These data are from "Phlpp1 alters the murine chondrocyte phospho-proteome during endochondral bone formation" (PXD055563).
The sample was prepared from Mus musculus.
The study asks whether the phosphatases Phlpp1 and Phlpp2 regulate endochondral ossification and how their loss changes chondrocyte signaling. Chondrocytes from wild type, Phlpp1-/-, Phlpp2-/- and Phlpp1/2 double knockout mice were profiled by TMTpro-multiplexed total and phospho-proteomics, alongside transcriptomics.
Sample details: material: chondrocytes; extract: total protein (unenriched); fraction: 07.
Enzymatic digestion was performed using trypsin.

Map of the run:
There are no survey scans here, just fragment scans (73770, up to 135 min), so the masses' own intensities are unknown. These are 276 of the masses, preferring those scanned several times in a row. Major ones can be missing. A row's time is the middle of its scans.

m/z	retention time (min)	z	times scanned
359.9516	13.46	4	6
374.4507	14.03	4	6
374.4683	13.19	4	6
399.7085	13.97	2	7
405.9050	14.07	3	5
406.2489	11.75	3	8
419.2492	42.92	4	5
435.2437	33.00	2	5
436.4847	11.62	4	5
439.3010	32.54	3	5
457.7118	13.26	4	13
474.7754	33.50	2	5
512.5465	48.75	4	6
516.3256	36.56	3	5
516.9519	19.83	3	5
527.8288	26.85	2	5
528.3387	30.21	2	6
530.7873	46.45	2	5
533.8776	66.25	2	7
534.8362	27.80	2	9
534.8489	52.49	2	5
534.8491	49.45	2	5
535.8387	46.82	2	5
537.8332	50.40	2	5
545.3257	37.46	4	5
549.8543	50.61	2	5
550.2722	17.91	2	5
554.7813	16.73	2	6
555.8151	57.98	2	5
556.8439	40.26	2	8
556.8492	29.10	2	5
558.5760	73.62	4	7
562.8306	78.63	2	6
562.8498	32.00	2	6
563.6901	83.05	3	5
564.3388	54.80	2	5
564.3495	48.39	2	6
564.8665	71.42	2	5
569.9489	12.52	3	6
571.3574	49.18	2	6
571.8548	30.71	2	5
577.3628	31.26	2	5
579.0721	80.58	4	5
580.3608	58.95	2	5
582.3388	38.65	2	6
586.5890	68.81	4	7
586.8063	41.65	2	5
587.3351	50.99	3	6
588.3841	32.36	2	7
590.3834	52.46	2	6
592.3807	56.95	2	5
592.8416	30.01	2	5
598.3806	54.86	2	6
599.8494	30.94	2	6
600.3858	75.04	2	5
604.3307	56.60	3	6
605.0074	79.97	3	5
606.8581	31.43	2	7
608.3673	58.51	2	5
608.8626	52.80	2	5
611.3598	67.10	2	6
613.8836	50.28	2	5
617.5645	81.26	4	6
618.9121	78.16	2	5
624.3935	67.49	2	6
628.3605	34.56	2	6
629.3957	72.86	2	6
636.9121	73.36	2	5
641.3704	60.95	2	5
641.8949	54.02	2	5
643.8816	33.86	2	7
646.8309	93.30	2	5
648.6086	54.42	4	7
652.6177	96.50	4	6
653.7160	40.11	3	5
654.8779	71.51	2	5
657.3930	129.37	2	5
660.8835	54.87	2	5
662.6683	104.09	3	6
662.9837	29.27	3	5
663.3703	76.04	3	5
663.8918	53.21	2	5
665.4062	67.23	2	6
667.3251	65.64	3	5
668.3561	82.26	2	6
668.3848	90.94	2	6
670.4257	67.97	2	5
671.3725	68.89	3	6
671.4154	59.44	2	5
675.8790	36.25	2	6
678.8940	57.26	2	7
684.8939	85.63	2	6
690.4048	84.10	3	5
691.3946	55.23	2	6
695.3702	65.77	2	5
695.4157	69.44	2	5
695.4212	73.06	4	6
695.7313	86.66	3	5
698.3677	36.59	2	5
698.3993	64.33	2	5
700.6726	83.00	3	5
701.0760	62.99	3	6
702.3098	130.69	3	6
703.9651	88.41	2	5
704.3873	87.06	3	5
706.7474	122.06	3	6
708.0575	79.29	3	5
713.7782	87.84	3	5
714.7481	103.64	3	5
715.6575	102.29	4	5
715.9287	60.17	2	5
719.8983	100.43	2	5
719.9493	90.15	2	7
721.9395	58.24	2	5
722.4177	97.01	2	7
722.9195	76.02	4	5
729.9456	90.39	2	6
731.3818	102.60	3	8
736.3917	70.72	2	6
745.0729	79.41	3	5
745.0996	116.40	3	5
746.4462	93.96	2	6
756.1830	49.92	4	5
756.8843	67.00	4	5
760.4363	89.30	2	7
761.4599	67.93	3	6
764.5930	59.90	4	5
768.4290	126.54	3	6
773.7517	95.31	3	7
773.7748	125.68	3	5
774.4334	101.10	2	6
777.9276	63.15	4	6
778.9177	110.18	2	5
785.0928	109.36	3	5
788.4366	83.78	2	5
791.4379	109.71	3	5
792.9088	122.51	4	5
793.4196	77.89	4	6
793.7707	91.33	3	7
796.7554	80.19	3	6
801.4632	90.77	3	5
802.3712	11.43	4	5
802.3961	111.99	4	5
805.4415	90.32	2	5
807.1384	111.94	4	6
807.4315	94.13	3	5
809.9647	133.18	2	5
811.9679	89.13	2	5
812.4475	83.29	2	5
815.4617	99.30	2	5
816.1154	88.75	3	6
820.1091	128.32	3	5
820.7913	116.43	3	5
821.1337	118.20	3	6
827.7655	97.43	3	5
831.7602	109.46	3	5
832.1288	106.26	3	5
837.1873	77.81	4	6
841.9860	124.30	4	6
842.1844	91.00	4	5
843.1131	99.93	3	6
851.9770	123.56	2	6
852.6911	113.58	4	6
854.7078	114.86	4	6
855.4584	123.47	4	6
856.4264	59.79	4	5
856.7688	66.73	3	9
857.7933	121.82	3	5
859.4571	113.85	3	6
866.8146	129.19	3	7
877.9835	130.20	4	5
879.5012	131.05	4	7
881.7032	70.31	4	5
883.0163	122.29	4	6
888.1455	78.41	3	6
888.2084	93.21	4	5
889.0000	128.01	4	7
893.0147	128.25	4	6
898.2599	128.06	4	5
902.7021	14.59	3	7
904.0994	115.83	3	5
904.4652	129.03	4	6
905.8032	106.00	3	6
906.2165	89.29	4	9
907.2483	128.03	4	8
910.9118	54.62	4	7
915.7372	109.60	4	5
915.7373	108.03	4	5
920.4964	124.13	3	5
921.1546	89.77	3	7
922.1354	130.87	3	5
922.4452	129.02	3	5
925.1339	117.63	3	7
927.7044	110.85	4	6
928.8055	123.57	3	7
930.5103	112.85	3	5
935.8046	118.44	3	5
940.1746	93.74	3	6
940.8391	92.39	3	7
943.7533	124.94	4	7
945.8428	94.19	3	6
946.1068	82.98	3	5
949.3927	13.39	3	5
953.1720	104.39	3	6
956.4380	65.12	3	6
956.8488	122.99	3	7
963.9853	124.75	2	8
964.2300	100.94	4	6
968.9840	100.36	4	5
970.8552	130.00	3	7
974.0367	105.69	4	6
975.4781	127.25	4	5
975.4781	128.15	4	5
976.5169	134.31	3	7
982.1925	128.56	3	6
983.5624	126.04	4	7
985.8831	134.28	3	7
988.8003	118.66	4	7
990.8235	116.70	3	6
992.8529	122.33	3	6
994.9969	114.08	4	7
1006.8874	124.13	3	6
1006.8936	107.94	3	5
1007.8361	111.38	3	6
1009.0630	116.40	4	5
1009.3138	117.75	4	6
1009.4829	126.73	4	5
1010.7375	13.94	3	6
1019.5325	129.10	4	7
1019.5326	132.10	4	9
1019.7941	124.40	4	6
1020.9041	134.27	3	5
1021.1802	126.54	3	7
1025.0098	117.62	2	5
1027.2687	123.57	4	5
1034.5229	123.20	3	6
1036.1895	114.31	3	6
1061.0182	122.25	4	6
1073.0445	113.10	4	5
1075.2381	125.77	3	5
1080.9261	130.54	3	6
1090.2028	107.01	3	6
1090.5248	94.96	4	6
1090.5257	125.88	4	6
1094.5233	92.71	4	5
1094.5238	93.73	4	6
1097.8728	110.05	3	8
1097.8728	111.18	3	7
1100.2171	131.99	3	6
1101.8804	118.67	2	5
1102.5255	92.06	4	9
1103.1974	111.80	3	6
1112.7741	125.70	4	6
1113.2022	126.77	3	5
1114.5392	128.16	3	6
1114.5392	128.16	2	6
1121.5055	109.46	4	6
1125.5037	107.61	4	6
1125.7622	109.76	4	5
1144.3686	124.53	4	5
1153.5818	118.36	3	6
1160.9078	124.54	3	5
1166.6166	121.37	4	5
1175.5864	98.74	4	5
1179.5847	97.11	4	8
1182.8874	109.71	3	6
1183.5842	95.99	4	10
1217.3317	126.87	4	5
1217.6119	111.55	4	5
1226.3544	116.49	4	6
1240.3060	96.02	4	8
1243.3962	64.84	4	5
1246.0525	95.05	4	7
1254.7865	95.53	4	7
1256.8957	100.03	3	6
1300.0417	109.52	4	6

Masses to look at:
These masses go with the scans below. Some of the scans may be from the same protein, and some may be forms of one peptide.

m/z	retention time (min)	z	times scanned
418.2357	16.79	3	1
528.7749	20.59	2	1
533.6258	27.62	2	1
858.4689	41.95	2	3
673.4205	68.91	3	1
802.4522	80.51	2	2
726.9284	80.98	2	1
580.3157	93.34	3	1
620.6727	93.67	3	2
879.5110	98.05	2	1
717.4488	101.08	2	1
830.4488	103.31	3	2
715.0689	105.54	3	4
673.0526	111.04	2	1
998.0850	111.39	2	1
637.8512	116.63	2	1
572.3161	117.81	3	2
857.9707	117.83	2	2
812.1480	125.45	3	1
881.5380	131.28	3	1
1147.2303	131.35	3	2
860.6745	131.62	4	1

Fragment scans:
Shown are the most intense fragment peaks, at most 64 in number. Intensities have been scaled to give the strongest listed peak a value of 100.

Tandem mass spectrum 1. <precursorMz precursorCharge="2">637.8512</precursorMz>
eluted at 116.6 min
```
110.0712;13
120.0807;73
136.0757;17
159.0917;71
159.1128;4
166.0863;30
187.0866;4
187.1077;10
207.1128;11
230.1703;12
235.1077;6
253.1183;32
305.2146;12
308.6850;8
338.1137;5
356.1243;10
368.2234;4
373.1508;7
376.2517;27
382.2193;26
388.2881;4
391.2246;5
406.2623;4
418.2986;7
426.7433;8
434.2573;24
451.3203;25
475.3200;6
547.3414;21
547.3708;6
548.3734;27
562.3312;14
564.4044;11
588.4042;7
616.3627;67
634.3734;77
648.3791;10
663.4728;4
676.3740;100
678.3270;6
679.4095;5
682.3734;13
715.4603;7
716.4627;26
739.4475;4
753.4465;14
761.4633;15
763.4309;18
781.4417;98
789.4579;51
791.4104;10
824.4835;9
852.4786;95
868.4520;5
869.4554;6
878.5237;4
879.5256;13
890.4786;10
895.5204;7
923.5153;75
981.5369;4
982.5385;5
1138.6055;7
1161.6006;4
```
Fragment assignments:
* 120.0807 = imm. F
* 159.1128 = int VS-CO
* 166.0863 = y1
* 187.1077 = int VS
* 235.1077 = y2-H2O
* 253.1183 = y2
* 305.2146 = whole tag
* 406.2623 = a1
* 434.2573 = b1
* 547.3414 = b2
* 616.3627 = b3-H2O
* 634.3734 = b3
* 753.4465 = a4
* 763.4309 = b4-H2O
* 781.4417 = b4
* 824.4835 = a5
* 852.4786 = b5
* 895.5204 = a6
* 923.5153 = b6
Likeliest peptide: (tmtpro)-ELSFAAVSF
Match probability: 99%
Source protein: Fatty acid synthase (Fasn, P19096)

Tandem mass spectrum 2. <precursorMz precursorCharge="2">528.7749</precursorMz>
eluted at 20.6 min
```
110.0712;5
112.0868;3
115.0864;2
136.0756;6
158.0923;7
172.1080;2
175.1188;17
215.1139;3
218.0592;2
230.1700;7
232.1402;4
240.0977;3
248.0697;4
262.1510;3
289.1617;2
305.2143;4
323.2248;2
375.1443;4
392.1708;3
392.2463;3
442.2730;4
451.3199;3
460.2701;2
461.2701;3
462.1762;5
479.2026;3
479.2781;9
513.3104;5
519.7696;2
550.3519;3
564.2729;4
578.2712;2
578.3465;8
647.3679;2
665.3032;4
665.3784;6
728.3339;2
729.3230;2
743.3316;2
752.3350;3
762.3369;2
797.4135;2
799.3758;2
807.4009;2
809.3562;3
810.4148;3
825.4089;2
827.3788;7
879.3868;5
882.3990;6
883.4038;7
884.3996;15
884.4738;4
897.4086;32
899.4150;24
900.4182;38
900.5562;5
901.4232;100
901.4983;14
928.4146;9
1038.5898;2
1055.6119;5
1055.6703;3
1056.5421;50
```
Fragment assignments:
* 112.0868 = imm. R-NH3
* 158.0923 = y1-NH3
* 175.1188 = y1
* 215.1139 = y2-NH3
* 232.1402 = y2
* 305.2143 = whole tag
* 375.1443 = y3-NH3
* 392.1708 = y3
* 392.2463 = b1
* 461.2701 = b2-H2O
* 462.1762 = y4-NH3
* 479.2026 = y4
* 479.2781 = b2
* 519.7696 = precursor-H2O^2
* 550.3519 = a3
* 578.2712 = y5
* 578.3465 = b3
* 647.3679 = b4-H2O
* 665.3032 = y6
* 665.3784 = b4
* 797.4135 = a5
* 807.4009 = b5-H2O
* 825.4089 = b5
* 1056.5421 = precursor
Likeliest peptide: (tmtpro)-SSVSC(cam)GR
Match probability: 99%
Source protein: Fatty acid synthase (Fasn, P19096)

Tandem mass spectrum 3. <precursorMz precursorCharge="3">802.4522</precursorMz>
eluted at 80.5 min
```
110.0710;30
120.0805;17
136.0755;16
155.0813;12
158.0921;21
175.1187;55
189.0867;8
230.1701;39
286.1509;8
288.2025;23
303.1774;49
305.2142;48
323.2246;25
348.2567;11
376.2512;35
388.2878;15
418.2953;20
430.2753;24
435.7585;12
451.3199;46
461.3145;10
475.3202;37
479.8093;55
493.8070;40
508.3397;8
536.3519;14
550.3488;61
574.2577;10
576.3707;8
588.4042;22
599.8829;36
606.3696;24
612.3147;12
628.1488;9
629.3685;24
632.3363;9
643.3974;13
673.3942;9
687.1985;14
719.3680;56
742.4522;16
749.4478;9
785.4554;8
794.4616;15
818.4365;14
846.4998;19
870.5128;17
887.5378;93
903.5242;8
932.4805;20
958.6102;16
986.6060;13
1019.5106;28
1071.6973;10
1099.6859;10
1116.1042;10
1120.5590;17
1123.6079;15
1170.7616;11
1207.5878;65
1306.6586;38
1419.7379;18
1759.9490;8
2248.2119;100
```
Fragment assignments:
* 158.0921 = y1-NH3
* 175.1187 = y1
* 189.0867 = int ST
* 286.1509 = y3-NH3
* 303.1774 = y3
* 305.2142 = whole tag
* 435.7585 = b5-NH3^2
* 461.3145 = b1
* 493.8070 = b6^2
* 550.3488 = b7^2
* 599.8829 = b8^2
* 629.3685 = b3-NH3
* 632.3363 = y6
* 643.3974 = b9^2
* 719.3680 = y7
* 742.4522 = b4-NH3
* 785.4554 = b12-H2O^2
* 794.4616 = b12^2
* 818.4365 = y8
* 870.5128 = b5-NH3
* 887.5378 = b5
* 932.4805 = y9
* 958.6102 = a6
* 986.6060 = b6
* 1019.5106 = y10
* 1071.6973 = a7
* 1099.6859 = b7
* 1120.5590 = y11
* 1207.5878 = y12
* 1306.6586 = y13
* 1419.7379 = y14
* 1759.9490 = y17
Likeliest peptide: (tmtpro)-RQGIQVLVSTSNVSSLEGAR
Match probability: 99%
Source protein: Fatty acid synthase (Fasn, P19096)
Another precursor seems to contribute: (tmtpro)-AVILGPPGSGK(tmtpro), 2+, precursor 802.50. Ions: y1 451.3199, b2 475.3202, y2 508.3397, b3 588.4042, y5 749.4478, y6 846.4998, y7 903.5242

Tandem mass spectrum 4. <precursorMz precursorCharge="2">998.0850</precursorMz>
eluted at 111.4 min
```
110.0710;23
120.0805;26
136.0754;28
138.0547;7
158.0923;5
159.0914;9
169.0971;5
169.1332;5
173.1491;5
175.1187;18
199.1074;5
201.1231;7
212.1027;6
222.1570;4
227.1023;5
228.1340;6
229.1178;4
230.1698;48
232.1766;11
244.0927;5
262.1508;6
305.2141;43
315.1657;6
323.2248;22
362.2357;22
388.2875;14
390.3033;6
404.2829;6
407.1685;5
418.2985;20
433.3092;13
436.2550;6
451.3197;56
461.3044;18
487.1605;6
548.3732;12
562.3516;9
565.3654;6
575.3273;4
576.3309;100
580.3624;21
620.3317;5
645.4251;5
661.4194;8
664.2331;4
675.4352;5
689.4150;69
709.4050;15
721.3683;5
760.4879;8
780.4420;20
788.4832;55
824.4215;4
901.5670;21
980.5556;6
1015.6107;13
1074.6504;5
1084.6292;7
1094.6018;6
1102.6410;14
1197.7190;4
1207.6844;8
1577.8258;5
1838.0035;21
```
Fragment assignments:
* 201.1231 = int SL
* 228.1340 = int LN
* 229.1178 = int DL
* 305.2141 = whole tag
* 315.1657 = int LNS
* 362.2357 = b1
* 433.3092 = a2
* 451.3197 = y1
* 461.3044 = b2
* 562.3516 = y2-H2O
* 576.3309 = b3
* 580.3624 = y2
* 661.4194 = a4
* 689.4150 = b4
* 709.4050 = y3
* 760.4879 = a5
* 780.4420 = y4
* 788.4832 = b5
* 901.5670 = b6
* 980.5556 = y6
* 1015.6107 = b7
* 1074.6504 = a8
* 1084.6292 = b8-H2O
* 1094.6018 = y7
* 1102.6410 = b8
* 1197.7190 = b9-H2O
* 1207.6844 = y8
Likeliest peptide: (tmtpro)-GVDLVLNSLAEEK(tmtpro)
Match probability: 99%
Source protein: Fatty acid synthase (Fasn, P19096)

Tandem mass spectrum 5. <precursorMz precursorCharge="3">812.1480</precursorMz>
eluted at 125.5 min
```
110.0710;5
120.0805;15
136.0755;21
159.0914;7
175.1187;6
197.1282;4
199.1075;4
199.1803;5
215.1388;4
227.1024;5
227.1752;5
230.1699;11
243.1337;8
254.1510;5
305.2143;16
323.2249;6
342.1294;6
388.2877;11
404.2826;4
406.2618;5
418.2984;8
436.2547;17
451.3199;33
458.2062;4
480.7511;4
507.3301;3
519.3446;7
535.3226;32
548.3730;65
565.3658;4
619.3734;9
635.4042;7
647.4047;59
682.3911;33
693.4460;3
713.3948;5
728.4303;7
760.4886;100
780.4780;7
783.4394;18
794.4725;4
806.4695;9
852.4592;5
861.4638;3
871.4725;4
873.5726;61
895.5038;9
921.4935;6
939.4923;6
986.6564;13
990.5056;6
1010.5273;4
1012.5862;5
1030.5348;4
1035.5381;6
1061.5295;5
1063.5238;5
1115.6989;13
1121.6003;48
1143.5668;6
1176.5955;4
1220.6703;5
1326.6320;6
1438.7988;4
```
Fragment assignments:
* 197.1282 = int VP
* 199.1075 = int PE-CO
* 199.1803 = int II-CO
* 227.1024 = int PE
* 227.1752 = int II
* 243.1337 = y2-H2O
* 305.2143 = whole tag
* 342.1294 = int PED
* 406.2618 = b1
* 519.3446 = b2
* 647.4047 = b3
* 693.4460 = y3
* 760.4886 = b4
* 780.4780 = y4
* 806.4695 = precursor-NH3^3
* 861.4638 = int PEDSK(tmtpro)
* 873.5726 = b5
* 895.5038 = y5
* 986.6564 = b6
* 990.5056 = int PEDSK(tmtpro)E
* 1115.6989 = b7
* 1121.6003 = y7
* 1220.6703 = y8
Likeliest peptide: (tmtpro)-TLQIILEVVPEDSK(tmtpro)EL
Match probability: 99%
Source protein: Cystine/glutamate transporter (Slc7a11, Q9WTR6)

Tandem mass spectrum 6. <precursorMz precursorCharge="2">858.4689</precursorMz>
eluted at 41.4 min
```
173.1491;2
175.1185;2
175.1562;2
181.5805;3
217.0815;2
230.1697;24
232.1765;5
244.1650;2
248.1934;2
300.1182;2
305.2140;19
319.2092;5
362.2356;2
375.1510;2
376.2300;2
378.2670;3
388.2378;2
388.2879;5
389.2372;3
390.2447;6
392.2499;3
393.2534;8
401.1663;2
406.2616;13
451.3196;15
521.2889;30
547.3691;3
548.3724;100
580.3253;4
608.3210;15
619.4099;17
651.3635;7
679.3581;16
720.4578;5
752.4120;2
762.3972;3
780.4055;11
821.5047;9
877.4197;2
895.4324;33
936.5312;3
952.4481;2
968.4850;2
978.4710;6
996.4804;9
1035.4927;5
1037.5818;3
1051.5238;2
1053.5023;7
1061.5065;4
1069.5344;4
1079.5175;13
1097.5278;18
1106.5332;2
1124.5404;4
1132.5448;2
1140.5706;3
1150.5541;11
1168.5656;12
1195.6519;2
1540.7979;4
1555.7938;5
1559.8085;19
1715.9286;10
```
Fragment assignments:
* 217.0815 = int TD
* 305.2140 = whole tag
* 375.1510 = int DSAT
* 378.2670 = a1
* 406.2616 = b1
* 451.3196 = y1
* 521.2889 = b2
* 548.3724 = y2
* 580.3253 = a3
* 608.3210 = b3
* 619.4099 = y3
* 651.3635 = a4
* 679.3581 = b4
* 720.4578 = y4
* 752.4120 = a5
* 762.3972 = b5-H2O
* 780.4055 = b5
* 821.5047 = y5
* 877.4197 = b6-H2O
* 895.4324 = b6
* 936.5312 = y6
* 968.4850 = a7
* 978.4710 = b7-H2O
* 996.4804 = b7
* 1037.5818 = y7
* 1069.5344 = a8
* 1079.5175 = b8-H2O
* 1097.5278 = b8
* 1140.5706 = a9
* 1150.5541 = b9-H2O
* 1168.5656 = b9
* 1195.6519 = y9
* 1715.9286 = precursor
Likeliest peptide: (tmtpro)-TDSATDTTAPK(tmtpro)
Match probability: 99%
Source protein: Fatty acid synthase (Fasn, P19096)

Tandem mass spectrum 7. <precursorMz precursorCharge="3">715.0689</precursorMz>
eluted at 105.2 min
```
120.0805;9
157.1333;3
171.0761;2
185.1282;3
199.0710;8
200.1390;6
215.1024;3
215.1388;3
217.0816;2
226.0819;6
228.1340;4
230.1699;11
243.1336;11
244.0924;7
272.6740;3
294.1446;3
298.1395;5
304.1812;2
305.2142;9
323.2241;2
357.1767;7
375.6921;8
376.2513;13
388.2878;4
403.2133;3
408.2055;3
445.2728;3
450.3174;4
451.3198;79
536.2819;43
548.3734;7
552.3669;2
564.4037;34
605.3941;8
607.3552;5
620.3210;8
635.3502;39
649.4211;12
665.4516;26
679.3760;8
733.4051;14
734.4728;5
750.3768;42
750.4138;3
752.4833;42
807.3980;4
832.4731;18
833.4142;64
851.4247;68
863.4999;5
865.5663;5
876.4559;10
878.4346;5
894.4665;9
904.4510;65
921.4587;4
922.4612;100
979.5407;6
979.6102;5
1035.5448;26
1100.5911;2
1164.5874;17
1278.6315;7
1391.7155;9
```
Fragment assignments:
* 157.1333 = int AL-CO
* 185.1282 = int AL
* 199.0710 = int DT-H2O
* 200.1390 = int NL-CO
* 215.1024 = int VD
* 215.1388 = int TL
* 217.0816 = int DT
* 226.0819 = int EN-H2O
* 228.1340 = int NL
* 243.1336 = int LE
* 244.0924 = int EN
* 305.2142 = whole tag
* 357.1767 = int LEN
* 376.2513 = b1
* 451.3198 = y1
* 536.2819 = b2
* 564.4037 = y2
* 607.3552 = a3
* 635.3502 = b3
* 665.4516 = y3
* 734.4728 = y4-H2O
* 750.3768 = b4
* 752.4833 = y4
* 833.4142 = b5-H2O
* 851.4247 = b5
* 865.5663 = y5
* 894.4665 = a6
* 904.4510 = b6-H2O
* 922.4612 = b6
* 979.6102 = y6
* 1035.5448 = b7
* 1164.5874 = b8
* 1278.6315 = b9
* 1391.7155 = b10
Likeliest peptide: (tmtpro)-AC(cam)VDTALENLSTLK(tmtpro)
Match probability: 99%
Source protein: Fatty acid synthase (Fasn, P19096)
Another precursor seems to contribute: (tmtpro)-EADLVFISVNTPTK(tmtpro), 3+, precursor 714.75. Ions: y2 552.3669, b3 620.3210, y3 649.4211, b4 733.4051, b5 832.4731, b6 979.5407

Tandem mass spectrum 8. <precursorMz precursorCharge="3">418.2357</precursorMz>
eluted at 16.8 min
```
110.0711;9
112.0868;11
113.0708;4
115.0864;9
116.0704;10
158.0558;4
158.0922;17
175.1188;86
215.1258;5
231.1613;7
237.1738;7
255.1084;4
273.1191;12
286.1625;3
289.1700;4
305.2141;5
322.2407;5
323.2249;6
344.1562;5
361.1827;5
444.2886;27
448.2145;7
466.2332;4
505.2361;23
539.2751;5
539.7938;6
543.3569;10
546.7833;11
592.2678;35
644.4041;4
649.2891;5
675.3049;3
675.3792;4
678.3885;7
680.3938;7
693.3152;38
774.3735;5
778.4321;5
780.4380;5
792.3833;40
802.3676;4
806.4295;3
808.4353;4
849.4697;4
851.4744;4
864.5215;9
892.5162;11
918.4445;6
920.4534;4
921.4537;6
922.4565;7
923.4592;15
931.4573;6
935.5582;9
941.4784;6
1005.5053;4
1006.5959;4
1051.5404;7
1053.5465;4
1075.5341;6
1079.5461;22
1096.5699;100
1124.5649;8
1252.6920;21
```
Fragment assignments:
* 112.0868 = imm. R-NH3
* 158.0922 = y1-NH3
* 175.1188 = y1
* 231.1613 = b1^2
* 273.1191 = y2-NH3
* 305.2141 = whole tag
* 344.1562 = y3-NH3
* 361.1827 = y3
* 448.2145 = y4
* 505.2361 = y5
* 539.7938 = b8^2
* 543.3569 = b2-NH3
* 592.2678 = y6
* 644.4041 = b3-NH3
* 675.3049 = y7-H2O
* 693.3152 = y7
* 774.3735 = y8-H2O
* 792.3833 = y8
* 864.5215 = a6
* 892.5162 = b6
* 1252.6920 = precursor
Likeliest peptide: (tmtpro)-RVTSGSADR
Match probability: 99%
Source protein: Cytokine-like nuclear factor N-PAC (Glyr1, Q922P9)

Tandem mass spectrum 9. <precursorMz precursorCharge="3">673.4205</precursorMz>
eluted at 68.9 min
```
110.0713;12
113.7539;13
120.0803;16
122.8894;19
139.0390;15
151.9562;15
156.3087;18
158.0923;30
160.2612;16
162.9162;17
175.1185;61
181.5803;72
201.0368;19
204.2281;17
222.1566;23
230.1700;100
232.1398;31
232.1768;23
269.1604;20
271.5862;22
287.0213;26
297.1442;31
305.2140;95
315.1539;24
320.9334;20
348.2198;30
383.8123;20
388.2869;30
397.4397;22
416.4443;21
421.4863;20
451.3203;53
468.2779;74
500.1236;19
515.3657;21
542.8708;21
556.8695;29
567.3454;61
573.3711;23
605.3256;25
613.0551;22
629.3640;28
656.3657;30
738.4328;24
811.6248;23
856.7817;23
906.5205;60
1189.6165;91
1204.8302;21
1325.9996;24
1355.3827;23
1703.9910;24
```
Fragment assignments:
* 305.2140 = whole tag
* 451.3203 = y1
* 468.2779 = b1
* 556.8695 = b4^2
* 567.3454 = b2
* 738.4328 = y4
* 906.5205 = y6
Likeliest peptide: (tmtpro)-YVLK(tmtpro)PATEGK(tmtpro)
Match probability: 75%
Source protein: ATPase family AAA domain-containing protein 3A (Atad3a, Q925I1), if the peptide is right

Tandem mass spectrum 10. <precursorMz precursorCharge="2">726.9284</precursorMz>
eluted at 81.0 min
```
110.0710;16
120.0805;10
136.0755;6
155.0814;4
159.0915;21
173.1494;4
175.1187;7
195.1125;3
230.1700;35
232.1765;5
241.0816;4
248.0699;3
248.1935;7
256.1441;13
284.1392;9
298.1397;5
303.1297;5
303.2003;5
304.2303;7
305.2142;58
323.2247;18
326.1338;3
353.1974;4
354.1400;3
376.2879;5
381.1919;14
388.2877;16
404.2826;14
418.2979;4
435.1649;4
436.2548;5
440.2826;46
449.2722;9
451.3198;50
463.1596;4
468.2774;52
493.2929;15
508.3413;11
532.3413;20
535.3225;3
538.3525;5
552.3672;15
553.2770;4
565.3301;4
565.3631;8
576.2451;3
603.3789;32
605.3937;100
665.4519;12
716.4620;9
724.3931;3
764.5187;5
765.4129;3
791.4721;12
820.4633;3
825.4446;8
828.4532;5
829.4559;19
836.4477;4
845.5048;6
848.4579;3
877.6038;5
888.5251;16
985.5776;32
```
Fragment assignments:
* 136.0755 = imm. Y
* 155.0814 = int PG
* 159.0915 = imm. W
* 195.1125 = int PP
* 256.1441 = int PW-CO
* 284.1392 = int PW
* 305.2142 = whole tag
* 381.1919 = int PPW
* 436.2548 = y5-NH3^2
* 440.2826 = a1
* 451.3198 = y1
* 468.2774 = b1
* 493.2929 = y6^2
* 508.3413 = y2
* 565.3301 = b2
* 605.3937 = y3
* 791.4721 = y4
* 820.4633 = a4
* 848.4579 = b4
* 888.5251 = y5
* 985.5776 = y6
Likeliest peptide: (tmtpro)-YPPWPGK(tmtpro)
Match probability: 99%
Source protein: Cytokine-like nuclear factor N-PAC (Glyr1, Q922P9)

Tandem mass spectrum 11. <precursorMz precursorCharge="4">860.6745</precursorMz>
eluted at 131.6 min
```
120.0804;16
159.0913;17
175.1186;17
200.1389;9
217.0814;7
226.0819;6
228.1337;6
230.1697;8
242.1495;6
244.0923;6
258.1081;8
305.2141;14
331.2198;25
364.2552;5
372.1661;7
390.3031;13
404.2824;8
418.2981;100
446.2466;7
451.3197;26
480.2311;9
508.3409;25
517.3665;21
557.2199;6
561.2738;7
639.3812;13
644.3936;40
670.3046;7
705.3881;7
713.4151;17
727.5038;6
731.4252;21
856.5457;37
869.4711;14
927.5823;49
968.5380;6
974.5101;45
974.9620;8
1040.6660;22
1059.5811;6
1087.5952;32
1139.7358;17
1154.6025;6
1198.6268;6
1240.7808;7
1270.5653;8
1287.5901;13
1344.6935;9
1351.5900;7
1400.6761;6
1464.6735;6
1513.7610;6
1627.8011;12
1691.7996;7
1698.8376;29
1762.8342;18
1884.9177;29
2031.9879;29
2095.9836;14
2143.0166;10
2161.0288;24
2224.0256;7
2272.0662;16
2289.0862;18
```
Fragment assignments:
* 120.0804 = imm. F
* 159.0913 = imm. W
* 175.1186 = y1
* 200.1389 = int NL-CO
* 217.0814 = int ES
* 226.0819 = int EN-H2O
* 228.1337 = int NL
* 242.1495 = int LQ
* 244.0923 = int EN
* 258.1081 = int QE
* 305.2141 = whole tag
* 331.2198 = y2
* 372.1661 = int WAN
* 390.3031 = a1
* 418.2981 = b1
* 446.2466 = y3
* 557.2199 = int PESEN
* 561.2738 = y4
* 644.3936 = b3
* 670.3046 = int PESENL
* 713.4151 = b4-H2O
* 731.4252 = b4
* 974.5101 = b6
* 974.9620 = y17^2
* 1087.5952 = b7
* 1198.6268 = b8-NH3
* 1287.5901 = y12-CH4SO
* 1344.6935 = b9
* 1351.5900 = y12
* 1400.6761 = y13-CH4SO
* 1464.6735 = y13
* 1513.7610 = y14-CH4SO
* 1627.8011 = y15-CH4SO
* 1691.7996 = y15
* 1698.8376 = y16-CH4SO
* 1762.8342 = y16
* 1884.9177 = y17-CH4SO
* 2031.9879 = y18-CH4SO
* 2095.9836 = y18
* 2161.0288 = y19-CH4SO
* 2289.0862 = y20-CH4SO
Likeliest peptide: (tmtpro)-LPESENLQEFWANLIGGVDM(ox)VTDDDRR
Match probability: 99%
Source protein: Fatty acid synthase (Fasn, P19096)

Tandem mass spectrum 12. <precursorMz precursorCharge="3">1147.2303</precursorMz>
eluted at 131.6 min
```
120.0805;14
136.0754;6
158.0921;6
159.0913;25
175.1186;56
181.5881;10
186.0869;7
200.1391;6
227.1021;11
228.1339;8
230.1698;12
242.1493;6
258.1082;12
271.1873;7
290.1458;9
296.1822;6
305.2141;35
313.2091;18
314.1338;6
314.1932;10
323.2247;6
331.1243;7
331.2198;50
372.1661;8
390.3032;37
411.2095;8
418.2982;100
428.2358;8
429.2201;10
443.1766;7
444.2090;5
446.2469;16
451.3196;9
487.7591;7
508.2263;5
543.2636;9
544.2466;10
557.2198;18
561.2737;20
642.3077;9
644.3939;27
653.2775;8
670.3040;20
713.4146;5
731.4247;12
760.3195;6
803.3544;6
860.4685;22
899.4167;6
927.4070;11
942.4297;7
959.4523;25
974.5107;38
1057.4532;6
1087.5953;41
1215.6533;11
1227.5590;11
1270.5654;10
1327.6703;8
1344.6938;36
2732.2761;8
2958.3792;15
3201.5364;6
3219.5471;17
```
Same neutral mass as scan 11, in a different charge state and at about the same time. Recurring here: that scan's b4, b6, b7, b9, y1, y2, y3 and y4.
Fragment assignments:
* 120.0805 = imm. F
* 158.0921 = y1-NH3
* 159.0913 = imm. W
* 175.1186 = y1
* 186.0869 = int AN
* 200.1391 = int NL-CO
* 227.1021 = int PE
* 228.1339 = int NL
* 242.1493 = int LQ
* 258.1082 = int QE
* 305.2141 = whole tag
* 313.2091 = y2-H2O
* 314.1338 = int PES
* 314.1932 = y2-NH3
* 331.1243 = int SEN
* 331.2198 = y2
* 372.1661 = int WAN
* 390.3032 = a1
* 418.2982 = b1
* 428.2358 = y3-H2O
* 429.2201 = y3-NH3
* 443.1766 = int PESE
* 444.2090 = int SENL
* 446.2469 = y3
* 543.2636 = y4-H2O
* 544.2466 = y4-NH3
* 557.2198 = int PESEN
* 561.2737 = y4
* 644.3939 = b3
* 670.3040 = int PESENL
* 713.4146 = b4-H2O
* 731.4247 = b4
* 760.3195 = y6-NH3
* 860.4685 = b5
* 959.4523 = y8-CH4SO
* 974.5107 = b6
* 1087.5953 = b7
* 1215.6533 = b8
* 1327.6703 = b9-NH3
* 1344.6938 = b9
* 2732.2761 = y24-CH4SO
* 2958.3792 = y26-CH4SO
Likeliest peptide: (tmtpro)-LPESENLQEFWANLIGGVDM(ox)VTDDDRR
Match probability: 90%
Source protein: Fatty acid synthase (Fasn, P19096)

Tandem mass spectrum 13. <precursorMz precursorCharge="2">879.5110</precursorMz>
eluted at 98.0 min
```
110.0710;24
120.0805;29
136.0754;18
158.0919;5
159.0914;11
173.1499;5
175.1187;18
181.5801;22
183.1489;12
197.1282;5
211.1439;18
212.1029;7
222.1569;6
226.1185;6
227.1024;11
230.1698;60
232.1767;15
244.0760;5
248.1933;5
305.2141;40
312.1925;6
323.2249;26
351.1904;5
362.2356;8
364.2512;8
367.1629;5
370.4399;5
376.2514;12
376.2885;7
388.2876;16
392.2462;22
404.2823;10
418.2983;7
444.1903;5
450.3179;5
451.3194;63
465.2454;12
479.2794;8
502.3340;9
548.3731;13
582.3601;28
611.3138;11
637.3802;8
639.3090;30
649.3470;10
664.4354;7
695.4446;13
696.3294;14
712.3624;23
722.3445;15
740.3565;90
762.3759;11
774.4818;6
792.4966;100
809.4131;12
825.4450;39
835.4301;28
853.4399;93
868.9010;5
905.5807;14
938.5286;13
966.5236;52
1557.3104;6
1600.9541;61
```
Fragment assignments:
* 183.1489 = int IP-CO
* 211.1439 = int IP
* 305.2141 = whole tag
* 364.2512 = a1
* 392.2462 = b1
* 451.3194 = y1
* 479.2794 = b2
* 582.3601 = y2
* 611.3138 = a3
* 639.3090 = b3
* 695.4446 = y3
* 712.3624 = a4
* 722.3445 = b4-H2O
* 740.3565 = b4
* 774.4818 = y4-H2O
* 792.4966 = y4
* 825.4450 = a5
* 835.4301 = b5-H2O
* 853.4399 = b5
* 905.5807 = y5
* 938.5286 = a6
* 966.5236 = b6
Likeliest peptide: (tmtpro)-SSC(cam)TIIPLMK(tmtpro)
Match probability: 99%
Source protein: Fatty acid synthase (Fasn, P19096)

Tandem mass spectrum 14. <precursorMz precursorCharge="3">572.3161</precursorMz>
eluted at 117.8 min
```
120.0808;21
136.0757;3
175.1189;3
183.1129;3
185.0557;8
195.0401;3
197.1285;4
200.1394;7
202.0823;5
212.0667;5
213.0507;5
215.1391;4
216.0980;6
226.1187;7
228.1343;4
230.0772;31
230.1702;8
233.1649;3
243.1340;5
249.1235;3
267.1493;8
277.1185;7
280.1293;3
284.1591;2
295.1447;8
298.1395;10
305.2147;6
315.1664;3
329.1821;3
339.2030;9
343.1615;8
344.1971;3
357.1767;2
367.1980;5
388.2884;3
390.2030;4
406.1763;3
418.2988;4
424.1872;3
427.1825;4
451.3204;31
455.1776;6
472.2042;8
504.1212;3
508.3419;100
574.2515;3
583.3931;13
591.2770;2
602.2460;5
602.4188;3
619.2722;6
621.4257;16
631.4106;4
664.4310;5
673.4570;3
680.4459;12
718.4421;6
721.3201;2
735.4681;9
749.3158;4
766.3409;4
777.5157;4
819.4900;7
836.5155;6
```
Fragment assignments:
* 120.0808 = imm. F
* 197.1285 = int LT-H2O
* 200.1394 = int NL-CO
* 202.0823 = a2
* 212.0667 = b2-H2O
* 213.0507 = b2-NH3
* 215.1391 = int LT
* 216.0980 = int TN
* 228.1343 = int NL
* 230.0772 = b2
* 243.1340 = int LE
* 249.1235 = int EF-CO
* 267.1493 = int FF-CO
* 277.1185 = int EF
* 295.1447 = int FF
* 305.2147 = whole tag
* 315.1664 = a3
* 329.1821 = int LTN
* 343.1615 = b3
* 357.1767 = int NLE
* 390.2030 = int LEF
* 406.1763 = int EFF-H2O
* 424.1872 = int EFF
* 451.3204 = y1
* 455.1776 = b4-NH3
* 472.2042 = b4
* 508.3419 = y2
* 591.2770 = a5
* 602.2460 = b5-NH3
* 619.2722 = b5
* 621.4257 = y3
* 718.4421 = y4-NH3
* 735.4681 = y4
* 749.3158 = b6-NH3
* 766.3409 = b6
* 819.4900 = y5-NH3
* 836.5155 = y5
Likeliest peptide: DNLEFFLTNLGK(tmtpro)
Match probability: 99%
Source protein: Fatty acid synthase (Fasn, P19096)

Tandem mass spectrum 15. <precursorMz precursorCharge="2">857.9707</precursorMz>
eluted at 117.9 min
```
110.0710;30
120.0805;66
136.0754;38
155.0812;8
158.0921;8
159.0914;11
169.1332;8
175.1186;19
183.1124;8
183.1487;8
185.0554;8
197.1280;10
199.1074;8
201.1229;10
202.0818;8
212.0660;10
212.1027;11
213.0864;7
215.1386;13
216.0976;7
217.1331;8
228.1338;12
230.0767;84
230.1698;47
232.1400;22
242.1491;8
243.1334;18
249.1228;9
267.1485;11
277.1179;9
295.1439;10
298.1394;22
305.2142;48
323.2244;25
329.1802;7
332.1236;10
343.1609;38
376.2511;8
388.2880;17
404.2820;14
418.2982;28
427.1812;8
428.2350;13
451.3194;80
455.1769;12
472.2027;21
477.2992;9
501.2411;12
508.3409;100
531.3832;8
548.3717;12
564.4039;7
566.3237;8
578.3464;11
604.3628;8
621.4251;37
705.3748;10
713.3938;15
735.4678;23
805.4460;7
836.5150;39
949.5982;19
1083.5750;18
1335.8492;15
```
The same neutral mass as scan 14, at another charge and at about the same time. The peaks in common include scan 14's b2, b3, b4, y1, y2, y3, y4 and y5.
Fragment assignments:
* 120.0805 = imm. F
* 197.1280 = int LT-H2O
* 202.0818 = a2
* 212.0660 = b2-H2O
* 215.1386 = int LT
* 216.0976 = int TN
* 228.1338 = int NL
* 230.0767 = b2
* 243.1334 = int LE
* 249.1228 = int EF-CO
* 267.1485 = int FF-CO
* 277.1179 = int EF
* 295.1439 = int FF
* 305.2142 = whole tag
* 329.1802 = int LTN
* 343.1609 = b3
* 451.3194 = y1
* 455.1769 = b4-NH3
* 472.2027 = b4
* 508.3409 = y2
* 621.4251 = y3
* 735.4678 = y4
* 836.5150 = y5
* 949.5982 = y6
Likeliest peptide: DNLEFFLTNLGK(tmtpro)
Match probability: 99%
Source protein: Fatty acid synthase (Fasn, P19096)

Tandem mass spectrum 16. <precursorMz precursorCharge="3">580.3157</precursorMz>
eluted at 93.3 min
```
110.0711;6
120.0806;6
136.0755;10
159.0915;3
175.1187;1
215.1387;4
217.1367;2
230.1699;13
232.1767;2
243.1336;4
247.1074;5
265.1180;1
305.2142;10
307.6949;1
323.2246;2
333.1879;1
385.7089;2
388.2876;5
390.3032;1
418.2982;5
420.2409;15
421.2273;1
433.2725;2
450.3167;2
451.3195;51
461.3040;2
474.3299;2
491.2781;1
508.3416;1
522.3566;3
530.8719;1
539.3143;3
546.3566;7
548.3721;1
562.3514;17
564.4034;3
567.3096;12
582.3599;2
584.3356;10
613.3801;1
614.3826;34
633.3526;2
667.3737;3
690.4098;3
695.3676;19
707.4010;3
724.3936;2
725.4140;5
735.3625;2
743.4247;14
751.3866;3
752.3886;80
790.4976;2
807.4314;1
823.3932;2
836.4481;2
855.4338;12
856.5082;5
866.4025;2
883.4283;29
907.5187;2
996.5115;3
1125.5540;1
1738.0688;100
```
Fragment assignments:
* 120.0806 = imm. F
* 136.0755 = imm. Y
* 215.1387 = int LE-CO
* 243.1336 = int LE
* 305.2142 = whole tag
* 307.6949 = y2^2
* 420.2409 = b1
* 451.3195 = y1
* 539.3143 = a2
* 567.3096 = b2
* 614.3826 = y2
* 667.3737 = a3
* 695.3676 = b3
* 724.3936 = a4
* 725.4140 = y3-H2O
* 735.3625 = b4-NH3
* 743.4247 = y3
* 752.3886 = b4
* 855.4338 = a5
* 856.5082 = y4
* 866.4025 = b5-NH3
* 883.4283 = b5
* 996.5115 = b6
* 1125.5540 = b7
Likeliest peptide: (tmtpro)-DFQGMLEYK(tmtpro)
Match probability: 99%
Source protein: Unconventional myosin-Va (Myo5a, Q99104)

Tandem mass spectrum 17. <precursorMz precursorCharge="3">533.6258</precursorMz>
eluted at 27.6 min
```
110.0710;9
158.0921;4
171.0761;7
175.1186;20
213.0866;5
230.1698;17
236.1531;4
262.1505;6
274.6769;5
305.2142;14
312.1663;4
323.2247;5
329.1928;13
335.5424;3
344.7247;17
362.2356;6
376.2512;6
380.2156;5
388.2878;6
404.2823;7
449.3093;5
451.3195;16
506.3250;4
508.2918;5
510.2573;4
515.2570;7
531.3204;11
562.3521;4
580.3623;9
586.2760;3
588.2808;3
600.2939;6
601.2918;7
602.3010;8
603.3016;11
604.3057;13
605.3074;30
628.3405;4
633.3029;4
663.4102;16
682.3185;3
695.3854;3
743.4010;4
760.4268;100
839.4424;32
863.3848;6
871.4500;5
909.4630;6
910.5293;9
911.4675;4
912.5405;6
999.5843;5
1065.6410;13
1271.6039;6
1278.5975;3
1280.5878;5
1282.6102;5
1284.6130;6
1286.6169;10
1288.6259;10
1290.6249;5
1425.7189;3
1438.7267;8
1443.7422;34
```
Fragment assignments:
* 274.6769 = b2^2
* 305.2142 = whole tag
* 451.3195 = y1
* 510.2573 = b7^2
* 531.3204 = b2-NH3
* 562.3521 = y2-H2O
* 580.3623 = y2
* 695.3854 = y3
* 743.4010 = b4-NH3
* 760.4268 = b4
* 839.4424 = y5
Likeliest peptide: (tmtpro)-SRPN(deam)SGDEK(tmtpro)
Match probability: 99%
Source protein: Cytokine-like nuclear factor N-PAC (Glyr1, Q922P9)

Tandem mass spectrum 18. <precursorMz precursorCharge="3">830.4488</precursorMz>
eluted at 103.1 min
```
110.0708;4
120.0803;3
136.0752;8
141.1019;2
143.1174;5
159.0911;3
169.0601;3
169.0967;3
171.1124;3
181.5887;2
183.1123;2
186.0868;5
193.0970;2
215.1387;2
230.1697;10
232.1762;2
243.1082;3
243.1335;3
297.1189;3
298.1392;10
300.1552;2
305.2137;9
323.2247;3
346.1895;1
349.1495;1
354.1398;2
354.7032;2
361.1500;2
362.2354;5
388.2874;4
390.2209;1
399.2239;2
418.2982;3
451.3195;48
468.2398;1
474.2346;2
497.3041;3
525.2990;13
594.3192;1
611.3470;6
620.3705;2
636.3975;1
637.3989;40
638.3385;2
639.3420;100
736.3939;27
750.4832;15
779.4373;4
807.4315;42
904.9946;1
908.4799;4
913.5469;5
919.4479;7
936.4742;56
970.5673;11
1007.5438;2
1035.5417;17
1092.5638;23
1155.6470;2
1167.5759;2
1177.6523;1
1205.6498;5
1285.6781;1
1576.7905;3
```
Fragment assignments:
* 136.0752 = imm. Y
* 141.1019 = int PA-CO
* 143.1174 = int GL-CO
* 159.0911 = imm. W
* 169.0967 = int PA
* 171.1124 = int GL
* 186.0868 = int GQ
* 215.1387 = int LE-CO
* 243.1082 = int GQG
* 243.1335 = int LE
* 298.1392 = int PAE
* 300.1552 = int AEV
* 305.2137 = whole tag
* 349.1495 = int QGY
* 362.2354 = b1
* 399.2239 = int EVGL
* 451.3195 = y1
* 497.3041 = a2
* 525.2990 = b2
* 611.3470 = a3
* 620.3705 = y2-NH3
* 637.3989 = y2
* 639.3420 = b3
* 736.3939 = b4
* 750.4832 = y3
* 779.4373 = a5
* 807.4315 = b5
* 908.4799 = a6
* 913.5469 = y4
* 919.4479 = b6-NH3
* 936.4742 = b6
* 970.5673 = y5
* 1007.5438 = a7
* 1035.5417 = b7
* 1092.5638 = b8
* 1155.6470 = y7
* 1177.6523 = a9
* 1205.6498 = b9
* 1576.7905 = b13
Likeliest peptide: (tmtpro)-GYNPAEVGLEGQGYLWK(tmtpro)
Match probability: 99%
Source protein: Translation initiation factor eIF2B subunit epsilon (Eif2b5, Q8CHW4)

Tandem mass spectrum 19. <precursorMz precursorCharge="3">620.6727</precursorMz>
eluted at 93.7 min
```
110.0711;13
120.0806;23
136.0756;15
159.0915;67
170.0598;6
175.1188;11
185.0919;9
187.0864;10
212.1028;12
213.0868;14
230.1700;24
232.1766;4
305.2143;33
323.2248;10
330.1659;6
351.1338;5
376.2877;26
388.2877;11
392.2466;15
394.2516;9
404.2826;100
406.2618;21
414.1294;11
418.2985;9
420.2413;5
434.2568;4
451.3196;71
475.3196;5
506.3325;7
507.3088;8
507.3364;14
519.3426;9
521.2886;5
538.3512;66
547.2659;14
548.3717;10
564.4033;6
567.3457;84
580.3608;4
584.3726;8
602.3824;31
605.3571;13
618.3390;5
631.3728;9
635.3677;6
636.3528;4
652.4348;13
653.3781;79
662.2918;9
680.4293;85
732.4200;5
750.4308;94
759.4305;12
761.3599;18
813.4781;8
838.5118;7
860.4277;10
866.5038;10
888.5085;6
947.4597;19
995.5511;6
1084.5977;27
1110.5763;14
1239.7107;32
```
Fragment assignments:
* 136.0756 = imm. Y
* 159.0915 = imm. W
* 185.0919 = int DP-CO
* 213.0868 = int DP
* 305.2143 = whole tag
* 376.2877 = a1
* 404.2826 = b1
* 451.3196 = y1
* 538.3512 = y2
* 567.3457 = b2
* 635.3677 = y3-H2O
* 636.3528 = y3-NH3
* 652.4348 = a3
* 653.3781 = y3
* 680.4293 = b3
* 732.4200 = y4-H2O
* 750.4308 = y4
* 838.5118 = a4
* 866.5038 = b4
* 995.5511 = b5
* 1110.5763 = b6
Likeliest peptide: (tmtpro)-VYLWEDPN(deam)SK(tmtpro)
Match probability: 99%
Source protein: Fatty acid synthase (Fasn, P19096)

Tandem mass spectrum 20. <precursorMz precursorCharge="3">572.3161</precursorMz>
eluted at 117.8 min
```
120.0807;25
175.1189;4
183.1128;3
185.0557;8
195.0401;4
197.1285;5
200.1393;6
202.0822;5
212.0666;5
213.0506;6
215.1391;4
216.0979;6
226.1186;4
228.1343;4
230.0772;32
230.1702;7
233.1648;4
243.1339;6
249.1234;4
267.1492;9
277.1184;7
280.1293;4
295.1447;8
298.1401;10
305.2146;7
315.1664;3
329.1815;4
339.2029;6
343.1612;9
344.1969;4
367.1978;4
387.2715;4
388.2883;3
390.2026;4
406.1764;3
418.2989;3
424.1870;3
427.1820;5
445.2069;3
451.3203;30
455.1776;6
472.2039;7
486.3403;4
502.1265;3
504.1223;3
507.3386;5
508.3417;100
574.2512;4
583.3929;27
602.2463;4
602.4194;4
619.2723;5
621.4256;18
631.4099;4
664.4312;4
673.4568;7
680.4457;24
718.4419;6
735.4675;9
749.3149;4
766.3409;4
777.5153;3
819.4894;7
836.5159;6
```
The same precursor as scan 14 and at about the same time. The peaks in common include that scan's b4, b5, b6, y1, y2, y3, y4 and y5.
Fragment assignments:
* 120.0807 = imm. F
* 197.1285 = int LT-H2O
* 200.1393 = int NL-CO
* 202.0822 = a2
* 212.0666 = b2-H2O
* 213.0506 = b2-NH3
* 215.1391 = int LT
* 216.0979 = int TN
* 228.1343 = int NL
* 230.0772 = b2
* 243.1339 = int LE
* 249.1234 = int EF-CO
* 267.1492 = int FF-CO
* 277.1184 = int EF
* 295.1447 = int FF
* 305.2146 = whole tag
* 315.1664 = a3
* 329.1815 = int LTN
* 343.1612 = b3
* 390.2026 = int LEF
* 406.1764 = int EFF-H2O
* 424.1870 = int EFF
* 451.3203 = y1
* 455.1776 = b4-NH3
* 472.2039 = b4
* 508.3417 = y2
* 602.2463 = b5-NH3
* 619.2723 = b5
* 621.4256 = y3
* 718.4419 = y4-NH3
* 735.4675 = y4
* 749.3149 = b6-NH3
* 766.3409 = b6
* 819.4894 = y5-NH3
* 836.5159 = y5
Likeliest peptide: DNLEFFLTNLGK(tmtpro)
Match probability: 99%
Source protein: Fatty acid synthase (Fasn, P19096)

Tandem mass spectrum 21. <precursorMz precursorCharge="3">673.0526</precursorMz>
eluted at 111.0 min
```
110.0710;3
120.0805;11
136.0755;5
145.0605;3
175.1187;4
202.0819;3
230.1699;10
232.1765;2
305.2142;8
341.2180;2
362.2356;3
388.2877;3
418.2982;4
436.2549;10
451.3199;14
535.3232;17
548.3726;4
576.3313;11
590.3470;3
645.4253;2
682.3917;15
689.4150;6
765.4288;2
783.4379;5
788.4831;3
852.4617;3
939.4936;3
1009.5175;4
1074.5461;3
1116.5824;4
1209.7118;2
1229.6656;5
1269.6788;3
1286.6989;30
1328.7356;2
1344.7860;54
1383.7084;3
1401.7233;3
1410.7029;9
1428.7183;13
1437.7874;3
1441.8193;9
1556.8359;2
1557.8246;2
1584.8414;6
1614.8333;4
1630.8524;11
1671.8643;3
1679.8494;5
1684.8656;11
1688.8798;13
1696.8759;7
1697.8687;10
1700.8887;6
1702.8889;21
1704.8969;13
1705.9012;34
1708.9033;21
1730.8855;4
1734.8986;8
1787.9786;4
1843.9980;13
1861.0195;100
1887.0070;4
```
Fragment assignments:
* 305.2142 = whole tag
* 362.2356 = b1
* 451.3199 = y1
* 576.3313 = b3
* 689.4150 = b4
* 788.4831 = b5
* 1116.5824 = y7
* 1229.6656 = y8
* 1328.7356 = y9
* 1437.7874 = b11
* 1441.8193 = y10
* 1556.8359 = y11
Likeliest peptide: (tmtpro)-GVDLVLNSLAEEK(tmtpro) + a sodium ion in place of a proton (+21.982 Da) (site open)
Match probability: 40%
Source protein: Fatty acid synthase (Fasn, P19096), if the peptide is right

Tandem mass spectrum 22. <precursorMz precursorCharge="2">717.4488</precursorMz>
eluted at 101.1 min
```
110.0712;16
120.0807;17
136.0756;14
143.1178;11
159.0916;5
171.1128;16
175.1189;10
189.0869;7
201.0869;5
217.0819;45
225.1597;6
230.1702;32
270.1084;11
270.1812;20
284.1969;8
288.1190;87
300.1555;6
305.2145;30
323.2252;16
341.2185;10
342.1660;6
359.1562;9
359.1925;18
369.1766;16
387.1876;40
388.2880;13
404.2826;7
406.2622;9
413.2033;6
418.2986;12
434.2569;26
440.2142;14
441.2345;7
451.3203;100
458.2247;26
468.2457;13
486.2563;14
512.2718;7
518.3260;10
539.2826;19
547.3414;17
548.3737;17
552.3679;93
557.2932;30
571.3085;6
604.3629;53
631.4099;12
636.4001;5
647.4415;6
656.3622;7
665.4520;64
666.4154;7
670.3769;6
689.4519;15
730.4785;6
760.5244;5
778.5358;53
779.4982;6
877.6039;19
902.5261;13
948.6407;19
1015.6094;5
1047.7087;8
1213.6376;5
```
Fragment assignments:
* 143.1178 = int AV-CO
* 171.1128 = int AV
* 189.0869 = a2
* 201.0869 = int EA
* 217.0819 = b2
* 270.1084 = b3-H2O
* 270.1812 = int AVV
* 284.1969 = int AVL
* 288.1190 = b3
* 300.1555 = int EAV
* 305.2145 = whole tag
* 341.2185 = int AVVA
* 359.1925 = a4
* 369.1766 = b4-H2O
* 387.1876 = b4
* 451.3203 = y1
* 468.2457 = b5-H2O
* 486.2563 = b5
* 539.2826 = b6-H2O
* 552.3679 = y2
* 557.2932 = b6
* 647.4415 = y3-H2O
* 656.3622 = b7
* 665.4520 = y3
* 760.5244 = y4-H2O
* 778.5358 = y4
* 877.6039 = y5
* 948.6407 = y6
* 1047.7087 = y7
Likeliest peptide: SEAVVAVLLTK(tmtpro)
Match probability: 99%
Source protein: Fatty acid synthase (Fasn, P19096)

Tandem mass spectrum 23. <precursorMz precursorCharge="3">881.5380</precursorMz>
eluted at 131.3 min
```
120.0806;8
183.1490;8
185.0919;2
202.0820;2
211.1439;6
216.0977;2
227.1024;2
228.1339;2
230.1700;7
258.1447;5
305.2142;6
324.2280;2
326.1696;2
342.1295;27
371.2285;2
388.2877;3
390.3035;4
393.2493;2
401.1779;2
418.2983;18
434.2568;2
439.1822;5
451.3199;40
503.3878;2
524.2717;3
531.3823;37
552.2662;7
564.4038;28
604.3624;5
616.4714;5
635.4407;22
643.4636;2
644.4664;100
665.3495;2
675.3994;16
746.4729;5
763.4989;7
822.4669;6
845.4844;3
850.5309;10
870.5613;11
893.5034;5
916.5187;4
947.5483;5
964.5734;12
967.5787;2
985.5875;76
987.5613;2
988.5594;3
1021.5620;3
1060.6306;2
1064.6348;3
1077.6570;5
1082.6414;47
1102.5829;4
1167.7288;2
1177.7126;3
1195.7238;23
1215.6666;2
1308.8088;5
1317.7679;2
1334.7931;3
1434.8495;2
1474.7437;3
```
Fragment assignments:
* 183.1490 = int LP-CO
* 202.0820 = int NS
* 211.1439 = int LP
* 216.0977 = int SQ
* 227.1024 = int PE
* 228.1339 = int LN
* 258.1447 = int ISG
* 305.2142 = whole tag
* 324.2280 = int LLP
* 326.1696 = int DPL
* 342.1295 = int PED
* 371.2285 = int LISG
* 390.3035 = a1
* 401.1779 = int NSQA
* 418.2983 = b1
* 439.1822 = int PEDP
* 451.3199 = y1
* 503.3878 = a2
* 531.3823 = b2
* 552.2662 = int PEDPL
* 564.4038 = y2
* 616.4714 = a3
* 635.4407 = y3
* 644.4664 = b3
* 665.3495 = int PEDPLI
* 746.4729 = y4-NH3
* 763.4989 = y4
* 850.5309 = y5
* 870.5613 = b5
* 947.5483 = y6-NH3
* 964.5734 = y6
* 967.5787 = b6-H2O
* 985.5875 = b6
* 1060.6306 = y7-NH3
* 1064.6348 = b7-H2O
* 1077.6570 = y7
* 1082.6414 = b7
* 1167.7288 = a8
* 1177.7126 = b8-H2O
* 1195.7238 = b8
* 1308.8088 = b9
* 1317.7679 = y10-NH3
* 1334.7931 = y10
* 1434.8495 = b11-H2O
Likeliest peptide: (tmtpro)-LLLPEDPLISGLLNSQALK(tmtpro)
Match probability: 99%
Source protein: Fatty acid synthase (Fasn, P19096)
Another precursor seems to contribute: (tmtpro)-EVAAFAQFGSDLDAATQQLLSR, 3+, precursor 881.46. Ions: b3 604.3624, b4 675.3994, b5 822.4669, y7 845.4844, b6 893.5034, y8 916.5187, y9 987.5613, b7 1021.5620, y10 1102.5829, y11 1215.6666, y14 1474.7437

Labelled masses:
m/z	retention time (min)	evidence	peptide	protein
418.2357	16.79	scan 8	(tmtpro)-RVTSGSADR	Glyr1
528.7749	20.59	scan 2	(tmtpro)-SSVSC(cam)GR	Fasn
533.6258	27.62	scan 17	(tmtpro)-SRPN(deam)SGDEK(tmtpro)	Glyr1
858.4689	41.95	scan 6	(tmtpro)-TDSATDTTAPK(tmtpro)	Fasn
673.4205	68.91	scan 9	(tmtpro)-YVLK(tmtpro)PATEGK(tmtpro) (uncertain)	Atad3a, if the peptide is right
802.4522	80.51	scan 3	(tmtpro)-RQGIQVLVSTSNVSSLEGAR	Fasn
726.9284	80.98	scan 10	(tmtpro)-YPPWPGK(tmtpro)	Glyr1
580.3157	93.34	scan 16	(tmtpro)-DFQGMLEYK(tmtpro)	Myo5a
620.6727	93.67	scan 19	(tmtpro)-VYLWEDPN(deam)SK(tmtpro)	Fasn
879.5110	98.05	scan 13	(tmtpro)-SSC(cam)TIIPLMK(tmtpro)	Fasn
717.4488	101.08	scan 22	SEAVVAVLLTK(tmtpro)	Fasn
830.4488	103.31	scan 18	(tmtpro)-GYNPAEVGLEGQGYLWK(tmtpro)	Eif2b5
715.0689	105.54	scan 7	(tmtpro)-AC(cam)VDTALENLSTLK(tmtpro)	Fasn
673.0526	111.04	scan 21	(tmtpro)-GVDLVLNSLAEEK(tmtpro) with a sodium ion in place of a proton (+21.982 Da) (unlocalised) (only a guess)	Fasn, if the peptide is right
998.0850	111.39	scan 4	(tmtpro)-GVDLVLNSLAEEK(tmtpro)	Fasn
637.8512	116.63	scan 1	(tmtpro)-ELSFAAVSF	Fasn
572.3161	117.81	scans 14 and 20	DNLEFFLTNLGK(tmtpro)	Fasn
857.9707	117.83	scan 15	DNLEFFLTNLGK(tmtpro)	Fasn
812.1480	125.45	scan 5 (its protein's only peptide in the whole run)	(tmtpro)-TLQIILEVVPEDSK(tmtpro)EL	Slc7a11 (rests on one peptide)
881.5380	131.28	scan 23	(tmtpro)-LLLPEDPLISGLLNSQALK(tmtpro)	Fasn
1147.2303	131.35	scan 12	(tmtpro)-LPESENLQEFWANLIGGVDM(ox)VTDDDRR	Fasn
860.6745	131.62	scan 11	(tmtpro)-LPESENLQEFWANLIGGVDM(ox)VTDDDRR	Fasn

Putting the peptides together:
- Scans 1, 2, 3, 4, 6, 7, 11, 12, 13, 14, 15, 19, 20, 22 and 23: 12 peptides of Fatty acid synthase (Fasn, P19096). These scans cover residues 13-39, 225-235, 777-786, 791-802, 958-967, 1202-1234, 1733-1745, 1927-1946, 2013-2019, 2188-2198 and 2408-2416 of its 2504 residues. Scan 21 may belong here too.
- Scans 8, 10 and 17: 3 peptides of Cytokine-like nuclear factor N-PAC (Glyr1, Q922P9). These scans cover residues 19-25, 118-126 and 146-154 of its 546 residues.